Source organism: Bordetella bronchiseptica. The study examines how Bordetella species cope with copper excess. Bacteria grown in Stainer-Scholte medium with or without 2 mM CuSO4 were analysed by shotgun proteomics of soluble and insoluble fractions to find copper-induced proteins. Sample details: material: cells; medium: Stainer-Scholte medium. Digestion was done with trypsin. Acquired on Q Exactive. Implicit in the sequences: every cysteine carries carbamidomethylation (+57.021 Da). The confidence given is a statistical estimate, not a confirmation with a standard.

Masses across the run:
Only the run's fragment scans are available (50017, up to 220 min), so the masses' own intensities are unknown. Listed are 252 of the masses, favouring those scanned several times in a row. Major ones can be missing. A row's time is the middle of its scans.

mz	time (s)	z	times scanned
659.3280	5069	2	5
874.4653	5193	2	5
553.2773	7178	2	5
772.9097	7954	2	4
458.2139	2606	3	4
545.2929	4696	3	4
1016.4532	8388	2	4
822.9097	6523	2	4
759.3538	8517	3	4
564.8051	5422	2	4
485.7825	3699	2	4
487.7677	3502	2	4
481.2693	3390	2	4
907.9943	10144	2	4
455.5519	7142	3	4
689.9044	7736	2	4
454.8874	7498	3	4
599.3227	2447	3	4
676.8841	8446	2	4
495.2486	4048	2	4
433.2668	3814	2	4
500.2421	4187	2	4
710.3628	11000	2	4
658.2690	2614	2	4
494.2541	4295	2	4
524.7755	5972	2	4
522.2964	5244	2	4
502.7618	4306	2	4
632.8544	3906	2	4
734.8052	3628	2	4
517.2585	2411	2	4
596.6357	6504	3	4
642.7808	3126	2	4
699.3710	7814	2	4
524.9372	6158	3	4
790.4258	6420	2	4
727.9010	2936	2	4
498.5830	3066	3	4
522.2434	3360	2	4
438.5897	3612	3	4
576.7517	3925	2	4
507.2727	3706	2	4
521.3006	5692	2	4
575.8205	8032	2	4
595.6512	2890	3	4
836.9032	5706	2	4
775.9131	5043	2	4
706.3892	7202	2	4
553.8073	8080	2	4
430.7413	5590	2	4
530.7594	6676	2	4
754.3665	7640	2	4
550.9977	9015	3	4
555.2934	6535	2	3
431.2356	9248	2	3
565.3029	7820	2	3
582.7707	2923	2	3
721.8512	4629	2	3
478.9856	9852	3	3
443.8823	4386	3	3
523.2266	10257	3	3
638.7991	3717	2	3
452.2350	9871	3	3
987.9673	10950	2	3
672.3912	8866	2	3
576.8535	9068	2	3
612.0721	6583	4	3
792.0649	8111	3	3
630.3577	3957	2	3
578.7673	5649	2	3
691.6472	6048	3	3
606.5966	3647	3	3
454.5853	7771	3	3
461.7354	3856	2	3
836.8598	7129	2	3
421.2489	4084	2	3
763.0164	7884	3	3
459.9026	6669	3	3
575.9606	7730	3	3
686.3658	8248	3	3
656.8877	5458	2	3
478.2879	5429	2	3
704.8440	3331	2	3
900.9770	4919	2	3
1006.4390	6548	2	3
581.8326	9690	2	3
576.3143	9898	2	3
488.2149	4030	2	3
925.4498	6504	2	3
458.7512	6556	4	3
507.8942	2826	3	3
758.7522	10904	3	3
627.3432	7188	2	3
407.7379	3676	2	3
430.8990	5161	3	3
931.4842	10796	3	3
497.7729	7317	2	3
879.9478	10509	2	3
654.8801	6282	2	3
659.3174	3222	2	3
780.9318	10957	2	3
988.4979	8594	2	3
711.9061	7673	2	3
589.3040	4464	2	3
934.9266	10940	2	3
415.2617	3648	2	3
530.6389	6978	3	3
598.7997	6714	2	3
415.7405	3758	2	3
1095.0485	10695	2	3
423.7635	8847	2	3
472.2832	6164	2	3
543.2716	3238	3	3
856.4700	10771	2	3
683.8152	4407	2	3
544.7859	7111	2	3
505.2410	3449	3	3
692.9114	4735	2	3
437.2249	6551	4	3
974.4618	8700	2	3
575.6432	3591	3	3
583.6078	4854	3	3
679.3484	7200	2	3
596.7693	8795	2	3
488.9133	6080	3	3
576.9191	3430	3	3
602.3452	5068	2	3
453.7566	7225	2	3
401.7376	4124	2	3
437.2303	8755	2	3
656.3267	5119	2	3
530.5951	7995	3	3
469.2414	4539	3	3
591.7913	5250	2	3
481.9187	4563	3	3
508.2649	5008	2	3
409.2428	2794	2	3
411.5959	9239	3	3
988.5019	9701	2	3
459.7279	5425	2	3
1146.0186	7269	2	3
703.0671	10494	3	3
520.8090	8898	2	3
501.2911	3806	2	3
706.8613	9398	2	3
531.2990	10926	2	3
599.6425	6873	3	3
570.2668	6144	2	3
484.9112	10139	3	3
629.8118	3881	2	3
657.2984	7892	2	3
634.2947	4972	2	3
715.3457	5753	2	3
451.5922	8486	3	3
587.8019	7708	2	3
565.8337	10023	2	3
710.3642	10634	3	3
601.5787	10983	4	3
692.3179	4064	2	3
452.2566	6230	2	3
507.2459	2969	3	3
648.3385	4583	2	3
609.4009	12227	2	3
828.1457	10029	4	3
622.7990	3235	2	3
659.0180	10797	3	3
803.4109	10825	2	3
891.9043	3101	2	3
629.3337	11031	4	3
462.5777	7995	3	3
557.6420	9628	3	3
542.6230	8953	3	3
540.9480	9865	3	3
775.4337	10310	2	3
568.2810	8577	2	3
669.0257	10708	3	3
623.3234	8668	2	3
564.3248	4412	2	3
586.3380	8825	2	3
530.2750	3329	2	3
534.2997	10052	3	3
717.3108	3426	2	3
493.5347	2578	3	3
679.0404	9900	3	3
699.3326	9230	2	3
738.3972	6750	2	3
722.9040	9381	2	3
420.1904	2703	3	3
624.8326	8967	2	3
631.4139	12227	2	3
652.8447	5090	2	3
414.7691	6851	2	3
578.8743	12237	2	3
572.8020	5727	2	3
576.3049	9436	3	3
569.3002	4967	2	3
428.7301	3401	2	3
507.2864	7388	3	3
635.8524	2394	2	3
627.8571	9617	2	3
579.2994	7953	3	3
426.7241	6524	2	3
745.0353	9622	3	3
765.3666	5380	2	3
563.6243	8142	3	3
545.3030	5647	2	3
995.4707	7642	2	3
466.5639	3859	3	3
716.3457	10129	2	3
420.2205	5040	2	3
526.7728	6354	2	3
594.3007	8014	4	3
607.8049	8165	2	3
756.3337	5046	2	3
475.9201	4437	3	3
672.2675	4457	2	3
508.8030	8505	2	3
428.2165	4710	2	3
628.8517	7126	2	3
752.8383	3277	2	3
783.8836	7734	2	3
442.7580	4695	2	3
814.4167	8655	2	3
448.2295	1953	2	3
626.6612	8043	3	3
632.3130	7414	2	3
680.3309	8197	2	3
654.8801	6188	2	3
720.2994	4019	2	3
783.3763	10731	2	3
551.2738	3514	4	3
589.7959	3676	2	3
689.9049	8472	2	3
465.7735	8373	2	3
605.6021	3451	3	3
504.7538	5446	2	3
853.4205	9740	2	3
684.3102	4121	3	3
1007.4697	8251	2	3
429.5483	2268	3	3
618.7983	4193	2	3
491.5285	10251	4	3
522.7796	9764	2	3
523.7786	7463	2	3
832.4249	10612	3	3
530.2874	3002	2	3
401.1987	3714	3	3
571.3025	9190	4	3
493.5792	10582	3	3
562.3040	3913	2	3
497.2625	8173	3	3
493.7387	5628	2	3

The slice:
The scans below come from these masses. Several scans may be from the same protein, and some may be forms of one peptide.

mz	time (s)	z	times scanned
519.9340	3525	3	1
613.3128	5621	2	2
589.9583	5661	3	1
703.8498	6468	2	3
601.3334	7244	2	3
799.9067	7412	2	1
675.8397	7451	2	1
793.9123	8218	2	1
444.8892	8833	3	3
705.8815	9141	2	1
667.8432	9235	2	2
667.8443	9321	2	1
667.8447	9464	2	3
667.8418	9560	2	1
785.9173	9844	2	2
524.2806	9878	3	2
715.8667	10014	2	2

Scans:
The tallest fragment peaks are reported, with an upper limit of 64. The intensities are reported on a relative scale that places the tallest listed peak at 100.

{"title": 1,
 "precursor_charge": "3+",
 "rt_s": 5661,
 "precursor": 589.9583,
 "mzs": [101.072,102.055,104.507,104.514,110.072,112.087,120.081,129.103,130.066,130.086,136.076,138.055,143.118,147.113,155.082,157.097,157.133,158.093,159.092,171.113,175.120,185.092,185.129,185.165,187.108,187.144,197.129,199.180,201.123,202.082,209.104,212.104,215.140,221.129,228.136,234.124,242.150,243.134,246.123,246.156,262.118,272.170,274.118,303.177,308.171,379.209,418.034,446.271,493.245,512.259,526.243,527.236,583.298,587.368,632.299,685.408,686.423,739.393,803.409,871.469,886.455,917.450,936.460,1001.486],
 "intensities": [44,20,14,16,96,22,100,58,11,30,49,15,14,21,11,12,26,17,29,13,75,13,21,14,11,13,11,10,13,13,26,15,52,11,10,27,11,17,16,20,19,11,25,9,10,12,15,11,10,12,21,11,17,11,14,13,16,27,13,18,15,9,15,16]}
First choice: HAVAM(+15.99)LQDFGVAHEAR
Chance of being right: 99%
Fragment ions: immonium Q (101.072), immonium E (102.055), immonium H (110.072), immonium R-NH3 (112.087), immonium F (120.081), y1-NH3 (158.093), y1 (175.120), b2 (209.104), int(GVA) (228.136), int(AVA) (242.150), y2 (246.156), b3 (308.171), b4 (379.209), y4 (512.259), b5 (526.243), y5 (583.298), y7 (739.393), y8 (886.455), y9 (1001.486)

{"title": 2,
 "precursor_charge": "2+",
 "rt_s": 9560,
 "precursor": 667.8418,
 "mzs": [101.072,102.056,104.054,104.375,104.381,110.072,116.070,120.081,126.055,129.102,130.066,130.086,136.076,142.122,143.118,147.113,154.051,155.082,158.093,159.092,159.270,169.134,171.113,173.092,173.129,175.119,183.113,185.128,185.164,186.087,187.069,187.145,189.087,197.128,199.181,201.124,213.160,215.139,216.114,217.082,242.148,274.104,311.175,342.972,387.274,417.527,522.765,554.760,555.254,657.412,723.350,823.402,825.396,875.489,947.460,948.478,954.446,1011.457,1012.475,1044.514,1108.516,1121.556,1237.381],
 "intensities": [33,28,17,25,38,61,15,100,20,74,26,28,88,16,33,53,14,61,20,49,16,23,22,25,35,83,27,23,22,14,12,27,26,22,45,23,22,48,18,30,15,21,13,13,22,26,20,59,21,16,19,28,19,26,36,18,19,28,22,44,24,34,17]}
First choice: LLPGMSSM(+15.99)DVLR
Chance of being right: 95%
Fragment ions: immonium M (104.054), y1-NH3 (158.093), y1 (175.119), a2 (199.181), y3 (387.274), y10-CH4SO(2+) (522.765), y10(2+) (554.760), y7 (823.402), y9-CH4SO (947.460), y8 (954.446), y9 (1011.457), y10-CH4SO (1044.514), y10 (1108.516)

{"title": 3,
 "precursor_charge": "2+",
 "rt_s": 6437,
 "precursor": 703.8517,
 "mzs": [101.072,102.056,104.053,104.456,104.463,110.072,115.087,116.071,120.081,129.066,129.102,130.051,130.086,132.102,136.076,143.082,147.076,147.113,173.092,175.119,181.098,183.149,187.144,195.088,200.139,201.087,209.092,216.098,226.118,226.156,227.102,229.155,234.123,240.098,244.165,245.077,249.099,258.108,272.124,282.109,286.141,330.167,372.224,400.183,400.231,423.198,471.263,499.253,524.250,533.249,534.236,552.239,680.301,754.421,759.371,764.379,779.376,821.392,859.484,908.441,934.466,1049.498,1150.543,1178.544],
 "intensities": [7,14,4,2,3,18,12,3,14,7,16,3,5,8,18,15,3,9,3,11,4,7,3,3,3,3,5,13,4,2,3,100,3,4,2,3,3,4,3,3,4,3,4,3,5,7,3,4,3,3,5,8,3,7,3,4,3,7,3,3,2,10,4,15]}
First choice: AAEQVQHGLDEPI
Chance of being right: 99%
Fragment ions: immonium Q (101.072), immonium E (102.056), immonium H (110.072), a2 (115.087), y1 (132.102), b2 (143.082), int(AE-CO) (173.092), int(HG) (195.088), int(AE) (201.087), int(EP-H2O) (209.092), int(EP) (227.102), y2 (229.155), int(EQ-H2O) (240.098), int(DE) (245.077), int(EQ) (258.108), b3 (272.124), int(GLD) (286.141), b4 (400.183), int(HGLD) (423.198), b5 (499.253), b7 (764.379), b8 (821.392), y8 (908.441), b9 (934.466), b10 (1049.498), a11 (1150.543), b11 (1178.544)

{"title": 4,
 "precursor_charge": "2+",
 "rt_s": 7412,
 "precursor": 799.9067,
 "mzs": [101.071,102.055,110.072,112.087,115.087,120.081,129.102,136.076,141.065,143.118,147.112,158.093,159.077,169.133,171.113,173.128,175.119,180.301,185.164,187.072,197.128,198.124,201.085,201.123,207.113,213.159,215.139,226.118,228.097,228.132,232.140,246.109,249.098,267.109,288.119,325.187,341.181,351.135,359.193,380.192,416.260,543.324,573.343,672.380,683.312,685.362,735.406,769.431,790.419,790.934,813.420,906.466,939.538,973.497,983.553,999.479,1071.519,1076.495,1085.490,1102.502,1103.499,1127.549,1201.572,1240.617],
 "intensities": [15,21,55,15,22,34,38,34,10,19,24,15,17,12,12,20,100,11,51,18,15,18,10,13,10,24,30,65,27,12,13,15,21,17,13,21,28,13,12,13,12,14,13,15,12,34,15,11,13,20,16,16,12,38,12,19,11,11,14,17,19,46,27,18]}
First choice: SASLLGAGEQPGDVAAR
Chance of being right: 99%
Fragment ions: immonium Q (101.071), immonium E (102.055), immonium R-NH3 (112.087), b2-H2O (141.065), y1-NH3 (158.093), b2 (159.077), y1 (175.119), b3-H2O (228.097), b3 (246.109), b4-H2O (341.181), b4 (359.193), y4 (416.260), y7 (685.362), y8 (813.420), y10 (999.479), y12 (1127.549), y13 (1240.617)

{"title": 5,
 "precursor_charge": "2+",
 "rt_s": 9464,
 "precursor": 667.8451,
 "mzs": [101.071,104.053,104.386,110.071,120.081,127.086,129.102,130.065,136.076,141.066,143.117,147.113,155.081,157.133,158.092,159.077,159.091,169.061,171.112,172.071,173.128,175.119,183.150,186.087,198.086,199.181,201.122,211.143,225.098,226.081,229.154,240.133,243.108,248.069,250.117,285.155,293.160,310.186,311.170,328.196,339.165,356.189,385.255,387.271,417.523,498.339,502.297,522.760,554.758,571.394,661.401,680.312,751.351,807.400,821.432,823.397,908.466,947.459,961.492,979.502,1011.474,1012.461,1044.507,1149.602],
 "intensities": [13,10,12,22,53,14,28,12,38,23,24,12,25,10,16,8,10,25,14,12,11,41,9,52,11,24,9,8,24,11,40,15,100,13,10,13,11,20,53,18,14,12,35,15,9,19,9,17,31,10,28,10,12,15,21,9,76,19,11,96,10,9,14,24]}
The same precursor as scan 2, but 2 min earlier. A modification may sit on another residue here, which would move the fragments between the two sites. The peaks in common include that scan's y1, y3 and y10(2+).
First choice: LLPGM(+15.99)SSMDVLR
Chance of being right: 75%
Next best: LLPGMSSM(+15.99)DVLR 10%
Fragment ions (top candidate): immonium M (104.053), y1-NH3 (158.092), y1 (175.119), a2 (199.181), y3 (387.271), y4 (502.297), y10-CH4SO(2+) (522.760), y10(2+) (554.758), y7 (807.400), y9-CH4SO (947.459), y10-CH4SO (1044.507)

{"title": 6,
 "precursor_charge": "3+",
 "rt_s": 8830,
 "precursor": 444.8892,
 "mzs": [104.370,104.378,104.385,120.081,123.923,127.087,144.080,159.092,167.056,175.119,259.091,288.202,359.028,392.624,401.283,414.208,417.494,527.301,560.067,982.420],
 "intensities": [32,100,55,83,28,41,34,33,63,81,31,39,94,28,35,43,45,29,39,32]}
First choice: unassigned

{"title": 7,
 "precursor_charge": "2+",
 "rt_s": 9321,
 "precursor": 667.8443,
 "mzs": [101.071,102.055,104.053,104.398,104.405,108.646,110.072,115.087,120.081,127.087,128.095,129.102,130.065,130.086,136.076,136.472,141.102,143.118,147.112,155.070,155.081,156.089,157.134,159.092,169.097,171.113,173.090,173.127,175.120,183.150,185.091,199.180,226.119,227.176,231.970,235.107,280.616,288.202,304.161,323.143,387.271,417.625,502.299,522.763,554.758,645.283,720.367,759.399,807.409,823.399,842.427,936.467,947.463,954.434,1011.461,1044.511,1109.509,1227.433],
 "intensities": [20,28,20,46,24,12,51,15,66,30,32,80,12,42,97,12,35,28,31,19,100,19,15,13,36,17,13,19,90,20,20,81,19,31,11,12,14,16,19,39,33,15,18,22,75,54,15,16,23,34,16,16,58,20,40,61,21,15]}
The same precursor as scan 2, but 4 min earlier. A modification may sit on another residue here, which would move the fragments between the two sites. The peaks in common include scan 2's y1, y3, y8, y9 and y10(2+).
First choice: LLPGM(+15.99)SSMDVLR
Chance of being right: 75%
Next best: LLPGMSSM(+15.99)DVLR 20%
Fragment ions (top candidate): immonium M (104.053), y1 (175.120), a2 (199.180), b2 (227.176), y2 (288.202), y3 (387.271), y4 (502.299), y10-CH4SO(2+) (522.763), y10(2+) (554.758), y6 (720.367), y7 (807.409), y9-CH4SO (947.463), y8 (954.434), y9 (1011.461), y10-CH4SO (1044.511)

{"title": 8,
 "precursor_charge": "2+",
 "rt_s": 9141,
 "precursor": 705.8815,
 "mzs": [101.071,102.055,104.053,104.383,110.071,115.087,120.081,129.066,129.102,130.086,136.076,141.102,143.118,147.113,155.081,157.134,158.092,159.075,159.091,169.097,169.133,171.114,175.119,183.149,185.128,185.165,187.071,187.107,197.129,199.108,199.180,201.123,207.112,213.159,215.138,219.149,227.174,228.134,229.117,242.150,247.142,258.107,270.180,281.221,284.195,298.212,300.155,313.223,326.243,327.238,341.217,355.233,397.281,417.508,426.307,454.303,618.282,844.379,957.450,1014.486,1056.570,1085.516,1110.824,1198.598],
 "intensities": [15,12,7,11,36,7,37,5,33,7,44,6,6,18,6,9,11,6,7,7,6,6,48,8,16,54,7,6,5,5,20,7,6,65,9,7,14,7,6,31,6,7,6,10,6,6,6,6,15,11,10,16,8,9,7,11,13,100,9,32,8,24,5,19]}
First choice: VLLAGLPEAEQDR
Chance of being right: 99%
Fragment ions: immonium Q (101.071), immonium E (102.055), int(AG) (129.066), int(GL-CO) (143.118), int(LA-CO) (157.134), y1-NH3 (158.092), int(GL) (171.114), y1 (175.119), int(LA) (185.128), a2 (185.165), int(LL-CO) (199.180), b2 (213.159), int(LL) (227.174), int(LAG) (242.150), int(EQ) (258.107), int(LLA) (298.212), b3 (326.243), int(LLAG) (355.233), b4 (397.281), a5 (426.307), b5 (454.303), y5 (618.282), y7 (844.379), y8 (957.450), y9 (1014.486), y10 (1085.516), y11 (1198.598)

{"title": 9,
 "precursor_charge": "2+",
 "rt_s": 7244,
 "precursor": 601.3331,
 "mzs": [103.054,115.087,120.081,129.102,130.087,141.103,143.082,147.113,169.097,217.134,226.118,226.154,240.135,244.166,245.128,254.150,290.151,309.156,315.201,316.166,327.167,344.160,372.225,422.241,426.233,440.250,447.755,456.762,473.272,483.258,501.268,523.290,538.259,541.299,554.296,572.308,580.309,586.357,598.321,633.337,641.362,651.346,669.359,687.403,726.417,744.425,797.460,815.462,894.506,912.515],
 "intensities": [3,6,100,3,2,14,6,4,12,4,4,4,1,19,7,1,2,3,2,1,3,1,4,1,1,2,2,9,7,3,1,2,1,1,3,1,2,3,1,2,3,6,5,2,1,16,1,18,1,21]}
First choice: AAFPAGTLTGAPK
Chance of being right: 99%
Fragment ions: a2 (115.087), immonium F (120.081), y1-H2O (129.102), y1-NH3 (130.087), int(PA-CO) (141.103), b2 (143.082), y1 (147.113), int(PA) (169.097), int(FP-CO) (217.134), int(PAG) (226.118), y2-H2O (226.154), y2 (244.166), int(FP) (245.128), b3 (290.151), y3 (315.201), int(AFP) (316.166), int(PAGT) (327.167), y4 (372.225), int(PAGTL) (440.250), y10-H2O(2+) (447.755), y10(2+) (456.762), y5 (473.272), int(PAGTLT) (541.299), y6 (586.357), y7 (687.403), y8-H2O (726.417), y8 (744.425), y9 (815.462), y10-H2O (894.506), y10 (912.515)

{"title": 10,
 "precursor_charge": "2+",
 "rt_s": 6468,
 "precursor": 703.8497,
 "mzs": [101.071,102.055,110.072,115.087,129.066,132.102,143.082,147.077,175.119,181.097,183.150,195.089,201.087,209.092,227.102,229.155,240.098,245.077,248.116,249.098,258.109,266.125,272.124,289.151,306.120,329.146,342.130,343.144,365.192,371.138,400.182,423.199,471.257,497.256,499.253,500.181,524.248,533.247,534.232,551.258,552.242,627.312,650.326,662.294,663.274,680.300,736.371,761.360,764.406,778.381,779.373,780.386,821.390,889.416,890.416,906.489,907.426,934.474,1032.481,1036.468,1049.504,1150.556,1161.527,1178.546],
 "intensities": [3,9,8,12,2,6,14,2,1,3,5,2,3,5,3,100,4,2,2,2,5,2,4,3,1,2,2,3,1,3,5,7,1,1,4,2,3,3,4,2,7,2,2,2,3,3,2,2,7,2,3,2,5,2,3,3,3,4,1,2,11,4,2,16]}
The same precursor as scan 3. The peaks in common include scan 3's b4, b5, b8, b9, b10, b11, y1 and y2.
First choice: AAEQVQHGLDEPI
Chance of being right: 99%
Fragment ions: immonium Q (101.071), immonium E (102.055), immonium H (110.072), a2 (115.087), y1 (132.102), b2 (143.082), int(HG) (195.089), int(AE) (201.087), int(EP-H2O) (209.092), int(EP) (227.102), y2 (229.155), int(EQ-H2O) (240.098), int(DE) (245.077), int(EQ) (258.109), int(QH) (266.125), b3 (272.124), int(AEQ) (329.146), int(DEP) (342.130), int(VQH) (365.192), b4 (400.182), int(HGLD) (423.199), a5 (471.257), b5 (499.253), b6 (627.312), y7 (780.386), b8 (821.390), b9 (934.474), b10-NH3 (1032.481), b10 (1049.504), a11 (1150.556), b11-NH3 (1161.527), b11 (1178.546)

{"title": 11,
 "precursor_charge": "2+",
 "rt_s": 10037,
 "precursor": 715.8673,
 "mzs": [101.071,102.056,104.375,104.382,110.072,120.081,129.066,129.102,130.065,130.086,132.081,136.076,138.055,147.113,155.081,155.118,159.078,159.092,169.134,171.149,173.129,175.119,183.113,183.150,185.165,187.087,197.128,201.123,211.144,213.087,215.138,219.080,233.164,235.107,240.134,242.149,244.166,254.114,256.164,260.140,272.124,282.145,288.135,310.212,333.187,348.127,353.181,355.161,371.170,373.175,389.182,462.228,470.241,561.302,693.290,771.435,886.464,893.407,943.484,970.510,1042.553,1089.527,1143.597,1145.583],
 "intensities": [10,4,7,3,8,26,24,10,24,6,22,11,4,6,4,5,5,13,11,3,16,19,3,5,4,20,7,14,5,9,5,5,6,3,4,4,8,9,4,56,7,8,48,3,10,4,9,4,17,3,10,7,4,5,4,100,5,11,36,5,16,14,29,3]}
First choice: AM(+15.99)EIIDELEPVR
Chance of being right: 40%
Next best: something unlisted 60%
Fragment ions: immonium E (102.056), b2-CH4SO (155.081), y1 (175.119), b2 (219.080), b3 (348.127), y8 (970.510)

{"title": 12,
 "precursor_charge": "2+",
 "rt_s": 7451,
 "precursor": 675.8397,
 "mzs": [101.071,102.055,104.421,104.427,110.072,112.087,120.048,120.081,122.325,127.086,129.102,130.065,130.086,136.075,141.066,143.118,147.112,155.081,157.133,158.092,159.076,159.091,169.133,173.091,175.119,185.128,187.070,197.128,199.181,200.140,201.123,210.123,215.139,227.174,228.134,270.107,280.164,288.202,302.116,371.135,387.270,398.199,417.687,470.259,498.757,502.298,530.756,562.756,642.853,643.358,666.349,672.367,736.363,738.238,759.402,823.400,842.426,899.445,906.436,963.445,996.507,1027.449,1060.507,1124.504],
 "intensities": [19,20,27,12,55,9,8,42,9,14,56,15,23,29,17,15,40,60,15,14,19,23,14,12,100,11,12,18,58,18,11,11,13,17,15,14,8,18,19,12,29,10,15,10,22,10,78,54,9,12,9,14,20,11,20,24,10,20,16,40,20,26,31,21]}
Relative to scan 2, this peptide measures about 16.00 Da heavier. Shared peaks include that scan's y1, y3 and y7. Moved by the same mass, divided by the ion's charge: scan 2's y9 to 1027.449, y10 to 1124.504, y10(2+) to 562.756.
First choice: LLPGM(+15.99)SSM(+15.99)DVLR
Chance of being right: 99%
Fragment ions: immonium R-NH3 (112.087), y1-NH3 (158.092), y1 (175.119), a2 (199.181), b2 (227.174), y2 (288.202), int(PGM(+15.99)) (302.116), y3 (387.270), y4 (502.298), y10-CH4SO(2+) (530.756), y10(2+) (562.756), y6-CH4SO (672.367), y6 (736.363), y7-CH4SO (759.402), y7 (823.400), y8-CH4SO (906.436), y9 (1027.449), y10-CH4SO (1060.507), y10 (1124.504)

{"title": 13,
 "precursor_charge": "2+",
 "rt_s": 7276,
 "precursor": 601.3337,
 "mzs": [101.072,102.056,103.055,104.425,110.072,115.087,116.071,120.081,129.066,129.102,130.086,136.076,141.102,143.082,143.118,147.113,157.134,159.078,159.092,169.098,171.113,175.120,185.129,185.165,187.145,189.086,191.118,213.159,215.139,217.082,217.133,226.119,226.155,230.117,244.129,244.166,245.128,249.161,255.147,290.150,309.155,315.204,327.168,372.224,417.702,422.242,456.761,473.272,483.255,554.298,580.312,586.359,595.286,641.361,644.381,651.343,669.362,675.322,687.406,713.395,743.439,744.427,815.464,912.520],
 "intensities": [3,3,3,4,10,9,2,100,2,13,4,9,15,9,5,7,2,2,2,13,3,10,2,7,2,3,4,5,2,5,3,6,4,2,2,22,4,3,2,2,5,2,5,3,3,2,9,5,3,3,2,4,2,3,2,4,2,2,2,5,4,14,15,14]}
Same precursor as scan 9. Recurring here: scan 9's y4, y5, y6, y7, y8, y9, y10 and y10(2+).
First choice: AAFPAGTLTGAPK
Chance of being right: 99%
Fragment ions: int(AG-CO) (101.072), a2 (115.087), immonium F (120.081), int(AG) (129.066), y1-H2O (129.102), y1-NH3 (130.086), int(PA-CO) (141.102), b2 (143.082), y1 (147.113), int(GT) (159.078), int(PA) (169.098), int(TL-CO) (187.145), int(TL) (215.139), int(FP-CO) (217.133), int(PAG) (226.119), y2-H2O (226.155), y2 (244.166), int(FP) (245.128), b3 (290.150), y3 (315.204), int(PAGT) (327.168), y4 (372.224), y10(2+) (456.761), y5 (473.272), y6 (586.359), y7 (687.406), y8 (744.427), y9 (815.464), y10 (912.520)

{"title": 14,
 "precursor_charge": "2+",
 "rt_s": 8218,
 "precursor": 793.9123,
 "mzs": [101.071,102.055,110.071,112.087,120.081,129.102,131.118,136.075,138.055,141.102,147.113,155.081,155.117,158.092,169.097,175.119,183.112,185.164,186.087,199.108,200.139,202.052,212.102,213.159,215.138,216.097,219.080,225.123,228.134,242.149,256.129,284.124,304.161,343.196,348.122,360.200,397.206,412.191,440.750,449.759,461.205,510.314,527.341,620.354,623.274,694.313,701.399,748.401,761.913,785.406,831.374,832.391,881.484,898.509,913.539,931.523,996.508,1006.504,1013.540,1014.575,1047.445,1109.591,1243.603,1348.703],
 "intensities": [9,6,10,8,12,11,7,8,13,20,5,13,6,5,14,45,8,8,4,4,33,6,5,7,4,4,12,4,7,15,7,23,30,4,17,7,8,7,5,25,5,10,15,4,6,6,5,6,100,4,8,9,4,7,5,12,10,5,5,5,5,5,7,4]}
First choice: AM(+15.99)EIIDELEPVRR
Chance of being right: 99%
Fragment ions: immonium E (102.055), immonium R-NH3 (112.087), b2-CH4SO (155.081), y1-NH3 (158.092), y1 (175.119), b2 (219.080), b3-CH4SO (284.124), b3 (348.122), b4-CH4SO (397.206), y7-H2O(2+) (440.750), y7(2+) (449.759), b4 (461.205), y4-NH3 (510.314), y4 (527.341), y10(2+) (620.354), prec-CH4SO(2+) (761.913), prec-NH3(2+) (785.406), y7-NH3 (881.484), y7 (898.509), y8-NH3 (996.508), y8 (1013.540), y9-NH3 (1109.591), b12-CH4SO (1348.703)
Probable co-eluting peptide: NLPASQGVFNM(+15.99)SATDHAGFDER (3+), giving b2 (228.134), y2 (304.161), y5 (623.274), y6 (694.313), y7 (831.374), y9 (1047.445)

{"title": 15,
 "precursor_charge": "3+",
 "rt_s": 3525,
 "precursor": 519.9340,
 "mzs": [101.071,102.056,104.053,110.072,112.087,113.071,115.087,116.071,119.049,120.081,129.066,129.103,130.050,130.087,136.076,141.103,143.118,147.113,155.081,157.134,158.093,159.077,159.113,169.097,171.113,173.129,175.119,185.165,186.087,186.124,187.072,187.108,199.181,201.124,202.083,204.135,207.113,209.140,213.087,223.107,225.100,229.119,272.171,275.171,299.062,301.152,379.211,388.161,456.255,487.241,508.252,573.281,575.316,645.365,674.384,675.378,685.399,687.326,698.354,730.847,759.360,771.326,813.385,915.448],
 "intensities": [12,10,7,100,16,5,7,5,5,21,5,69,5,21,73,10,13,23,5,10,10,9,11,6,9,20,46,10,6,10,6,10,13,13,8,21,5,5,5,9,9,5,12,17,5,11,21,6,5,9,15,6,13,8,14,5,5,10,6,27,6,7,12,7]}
First choice: YSHVM(+15.99)HLVSNVAGK
Chance of being right: 99%
Fragment ions: immonium M (104.053), immonium H (110.072), y1-H2O (129.103), y1-NH3 (130.087), immonium Y (136.076), y1 (147.113), y2-H2O (186.124), y2-NH3 (187.108), y2 (204.135), a2 (223.107), y3 (275.171), int(VSN) (301.152), b3 (388.161), y6 (575.316), y7 (674.384), b6 (771.326)

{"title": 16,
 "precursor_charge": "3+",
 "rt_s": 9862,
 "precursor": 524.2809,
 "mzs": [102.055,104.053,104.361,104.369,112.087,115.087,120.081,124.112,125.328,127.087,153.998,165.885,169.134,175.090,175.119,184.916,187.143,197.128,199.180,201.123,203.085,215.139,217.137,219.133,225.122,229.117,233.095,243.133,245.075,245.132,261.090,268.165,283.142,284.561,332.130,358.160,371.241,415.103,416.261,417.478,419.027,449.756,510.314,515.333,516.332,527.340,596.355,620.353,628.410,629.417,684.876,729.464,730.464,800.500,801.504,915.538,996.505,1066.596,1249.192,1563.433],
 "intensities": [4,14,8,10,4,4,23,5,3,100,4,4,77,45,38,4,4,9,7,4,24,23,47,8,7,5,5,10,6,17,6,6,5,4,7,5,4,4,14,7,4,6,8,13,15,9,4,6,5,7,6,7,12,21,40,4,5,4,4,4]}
Against scan 14, this peptide measures about 15.99 Da lighter. Recurring here: that scan's y1, y4, y7(2+) and y10(2+). Shifted by that mass: that scan's b2 to 203.085, b3 to 332.130.
First choice: AMEIIDELEPVRR
Chance of being right: 90%
Fragment ions: immonium E (102.055), immonium M (104.053), immonium R-NH3 (112.087), a2 (175.090), y1 (175.119), b2 (203.085), b3 (332.130), int(IDE) (358.160), y7(2+) (449.756), y4-NH3 (510.314), y4 (527.340), y10(2+) (620.353), y11(2+) (684.876), y8-NH3 (996.505)
Probable co-eluting peptide: LMATLVGALR (2+), giving b2 (245.132), y4 (416.261), y5 (515.333), y6 (628.410), y7 (729.464), y8 (800.500)

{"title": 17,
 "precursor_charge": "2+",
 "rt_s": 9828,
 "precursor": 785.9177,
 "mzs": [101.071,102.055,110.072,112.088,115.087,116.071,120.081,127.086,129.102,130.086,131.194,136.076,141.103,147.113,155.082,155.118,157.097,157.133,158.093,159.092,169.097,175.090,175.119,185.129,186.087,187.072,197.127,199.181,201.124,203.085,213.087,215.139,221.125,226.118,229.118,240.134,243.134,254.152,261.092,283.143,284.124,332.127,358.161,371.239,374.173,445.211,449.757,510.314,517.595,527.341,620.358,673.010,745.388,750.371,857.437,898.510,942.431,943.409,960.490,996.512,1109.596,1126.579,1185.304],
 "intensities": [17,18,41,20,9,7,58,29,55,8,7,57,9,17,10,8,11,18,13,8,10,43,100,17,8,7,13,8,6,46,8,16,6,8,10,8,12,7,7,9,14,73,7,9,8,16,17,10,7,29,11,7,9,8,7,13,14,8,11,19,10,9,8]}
Same neutral mass as scan 16, at another charge. Shared peaks include that scan's b2, b3, y1, y4, y7(2+) and y10(2+).
First choice: AMEIIDELEPVRR
Chance of being right: 99%
Fragment ions: immonium E (102.055), immonium R-NH3 (112.088), y1-NH3 (158.093), a2 (175.090), y1 (175.119), b2 (203.085), b3 (332.127), int(IDE) (358.161), int(MEI) (374.173), b4 (445.211), y7(2+) (449.757), y4-NH3 (510.314), y4 (527.341), y10(2+) (620.358), y7 (898.510), y8-NH3 (996.512), y9-NH3 (1109.596)

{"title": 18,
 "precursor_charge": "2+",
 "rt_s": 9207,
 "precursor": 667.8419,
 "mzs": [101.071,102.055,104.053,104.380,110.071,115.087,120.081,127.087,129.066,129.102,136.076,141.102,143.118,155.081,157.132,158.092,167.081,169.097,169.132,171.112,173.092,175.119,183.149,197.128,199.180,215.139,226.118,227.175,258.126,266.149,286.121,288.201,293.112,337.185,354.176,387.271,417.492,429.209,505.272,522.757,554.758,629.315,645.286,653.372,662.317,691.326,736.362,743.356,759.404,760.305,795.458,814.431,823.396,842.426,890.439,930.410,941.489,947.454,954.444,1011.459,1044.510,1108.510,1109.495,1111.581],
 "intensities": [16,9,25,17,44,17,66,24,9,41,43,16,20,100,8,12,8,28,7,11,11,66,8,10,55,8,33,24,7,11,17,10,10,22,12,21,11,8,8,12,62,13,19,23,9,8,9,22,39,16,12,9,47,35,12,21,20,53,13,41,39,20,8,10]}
The same precursor as scan 2, but 6 min earlier. Recurring here: that scan's y1, y3, y7, y8, y9, y10 and y10(2+).
First choice: LLPGMSSM(+15.99)DVLR
Chance of being right: 99%
Fragment ions: immonium M (104.053), y1-NH3 (158.092), y1 (175.119), a2 (199.180), b2 (227.175), int(PGM) (286.121), y2 (288.201), y3 (387.271), y10-CH4SO(2+) (522.757), y10(2+) (554.758), y6 (736.362), y7 (823.396), y8-CH4SO (890.439), b9-H2O (930.410), y9-CH4SO (947.454), y8 (954.444), y9 (1011.459), y10-CH4SO (1044.510), y10 (1108.510)

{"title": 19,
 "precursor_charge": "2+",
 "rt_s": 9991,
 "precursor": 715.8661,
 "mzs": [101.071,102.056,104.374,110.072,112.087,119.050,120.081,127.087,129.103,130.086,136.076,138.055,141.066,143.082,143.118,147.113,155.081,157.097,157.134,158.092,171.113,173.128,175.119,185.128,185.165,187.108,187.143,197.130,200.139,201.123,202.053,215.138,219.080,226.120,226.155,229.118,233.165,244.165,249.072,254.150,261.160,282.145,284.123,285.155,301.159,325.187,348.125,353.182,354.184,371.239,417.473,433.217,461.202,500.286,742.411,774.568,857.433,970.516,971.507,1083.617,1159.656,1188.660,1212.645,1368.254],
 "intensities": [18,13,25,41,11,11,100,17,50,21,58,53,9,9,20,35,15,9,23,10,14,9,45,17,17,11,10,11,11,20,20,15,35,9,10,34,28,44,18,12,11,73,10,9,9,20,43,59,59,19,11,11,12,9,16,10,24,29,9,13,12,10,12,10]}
Compared with scan 14, the neutral mass is about 156.09 Da lighter. The peaks in common include scan 14's b2, b3, b4 and y1. Moved by the same mass: that scan's y4 to 371.239 (y3 here), y7 to 742.411 (y6 here), y8 to 857.433 (y7 here).
First choice: AM(+15.99)EIIDELEPVR
Chance of being right: 99%
Fragment ions: immonium E (102.056), immonium R-NH3 (112.087), b2-CH4SO (155.081), y1-NH3 (158.092), y1 (175.119), b2 (219.080), b3-CH4SO (284.123), b3 (348.125), y3 (371.239), b4 (461.202), y4 (500.286), y6 (742.411), y7 (857.433), y8 (970.516), y9 (1083.617), y10 (1212.645)

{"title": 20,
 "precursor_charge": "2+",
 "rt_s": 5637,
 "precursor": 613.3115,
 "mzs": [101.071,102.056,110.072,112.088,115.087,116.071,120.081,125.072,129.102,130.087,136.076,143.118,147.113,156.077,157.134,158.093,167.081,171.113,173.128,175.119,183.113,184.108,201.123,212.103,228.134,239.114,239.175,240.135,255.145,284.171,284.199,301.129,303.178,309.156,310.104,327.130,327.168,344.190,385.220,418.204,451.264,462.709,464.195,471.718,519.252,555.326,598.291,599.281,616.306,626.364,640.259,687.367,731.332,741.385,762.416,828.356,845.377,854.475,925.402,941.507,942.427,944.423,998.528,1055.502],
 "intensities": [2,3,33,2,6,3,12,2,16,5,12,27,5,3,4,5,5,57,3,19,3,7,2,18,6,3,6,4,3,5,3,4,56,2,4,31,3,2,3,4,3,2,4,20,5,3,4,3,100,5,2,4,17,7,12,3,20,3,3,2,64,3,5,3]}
First choice: unknown

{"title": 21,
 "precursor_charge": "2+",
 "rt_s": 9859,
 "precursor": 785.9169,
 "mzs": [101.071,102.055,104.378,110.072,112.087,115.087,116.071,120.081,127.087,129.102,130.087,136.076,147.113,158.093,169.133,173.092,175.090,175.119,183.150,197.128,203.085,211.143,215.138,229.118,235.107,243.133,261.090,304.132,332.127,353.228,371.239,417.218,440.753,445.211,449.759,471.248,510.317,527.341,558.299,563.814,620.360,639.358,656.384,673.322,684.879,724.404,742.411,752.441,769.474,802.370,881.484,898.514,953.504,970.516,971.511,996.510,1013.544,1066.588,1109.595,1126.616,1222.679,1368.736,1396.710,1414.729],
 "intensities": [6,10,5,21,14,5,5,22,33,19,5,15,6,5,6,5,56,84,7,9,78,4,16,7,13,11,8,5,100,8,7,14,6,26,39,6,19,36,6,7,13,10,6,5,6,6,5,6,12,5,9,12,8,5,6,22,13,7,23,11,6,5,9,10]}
The same precursor as scan 17. Recurring here: scan 17's b2, b3, b4, y1, y4, y7, y7(2+) and y10(2+).
First choice: AMEIIDELEPVRR
Chance of being right: 99%
Fragment ions: immonium E (102.055), immonium R-NH3 (112.087), y1-NH3 (158.093), int(PV-CO) (169.133), a2 (175.090), y1 (175.119), int(PV) (197.128), b2 (203.085), int(EI-CO) (215.138), int(ID) (229.118), int(EI) (243.133), int(ME) (261.090), a3 (304.132), b3 (332.127), int(PVR) (353.228), a4 (417.218), y7-H2O(2+) (440.753), b4 (445.211), y7(2+) (449.759), int(EIID) (471.248), y4-NH3 (510.317), y4 (527.341), b5 (558.299), y9(2+) (563.814), y10(2+) (620.360), y5-NH3 (639.358), y5 (656.384), b6 (673.322), y11(2+) (684.879), y6-NH3 (752.441), y6 (769.474), b7 (802.370), y7-NH3 (881.484), y7 (898.514), y8-NH3 (996.510), y8 (1013.544), y9-NH3 (1109.595), y9 (1126.616), y10-NH3 (1222.679), y11 (1368.736), b12 (1396.710)

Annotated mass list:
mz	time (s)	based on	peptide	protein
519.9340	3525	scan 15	YSHVM(+15.99)HLVSNVAGK	trpE
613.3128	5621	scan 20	not assigned	-
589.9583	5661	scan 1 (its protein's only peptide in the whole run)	HAVAM(+15.99)LQDFGVAHEAR	purE (rests on one peptide)
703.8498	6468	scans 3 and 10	AAEQVQHGLDEPI	trpE
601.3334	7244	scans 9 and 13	AAFPAGTLTGAPK	trpE
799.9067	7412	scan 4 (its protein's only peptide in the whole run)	SASLLGAGEQPGDVAAR	3-hydroxyacyl-CoA dehydrogenase (A0A0H3LKI4) (rests on one peptide)
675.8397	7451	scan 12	LLPGM(+15.99)SSM(+15.99)DVLR	trpE
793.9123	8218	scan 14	AM(+15.99)EIIDELEPVRR	trpE
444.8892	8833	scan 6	not assigned	-
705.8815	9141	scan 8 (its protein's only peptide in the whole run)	VLLAGLPEAEQDR	Beta-ketoadipate pathway transcriptional regulator, PcaR/PcaU/PobR family (A0ABR4RKI5) (rests on one peptide)
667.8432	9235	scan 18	LLPGMSSM(+15.99)DVLR	trpE
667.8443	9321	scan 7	LLPGM(+15.99)SSMDVLR (site uncertain)	trpE
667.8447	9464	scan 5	LLPGM(+15.99)SSMDVLR (site uncertain)	trpE
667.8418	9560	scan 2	LLPGMSSM(+15.99)DVLR	trpE
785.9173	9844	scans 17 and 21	AMEIIDELEPVRR	trpE
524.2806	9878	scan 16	AMEIIDELEPVRR	trpE
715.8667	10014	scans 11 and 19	AM(+15.99)EIIDELEPVR	trpE

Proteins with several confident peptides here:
- Scans 2, 3, 5, 7, 9, 10, 12, 13, 14, 15, 16, 17, 18, 19 and 21: 6 peptides of Anthranilate synthase component 1 (trpE, A0A0R4J6A4). These scans cover residues 378-416, 419-431 and 494-506 of its 506 residues. Scan 11 may belong here too.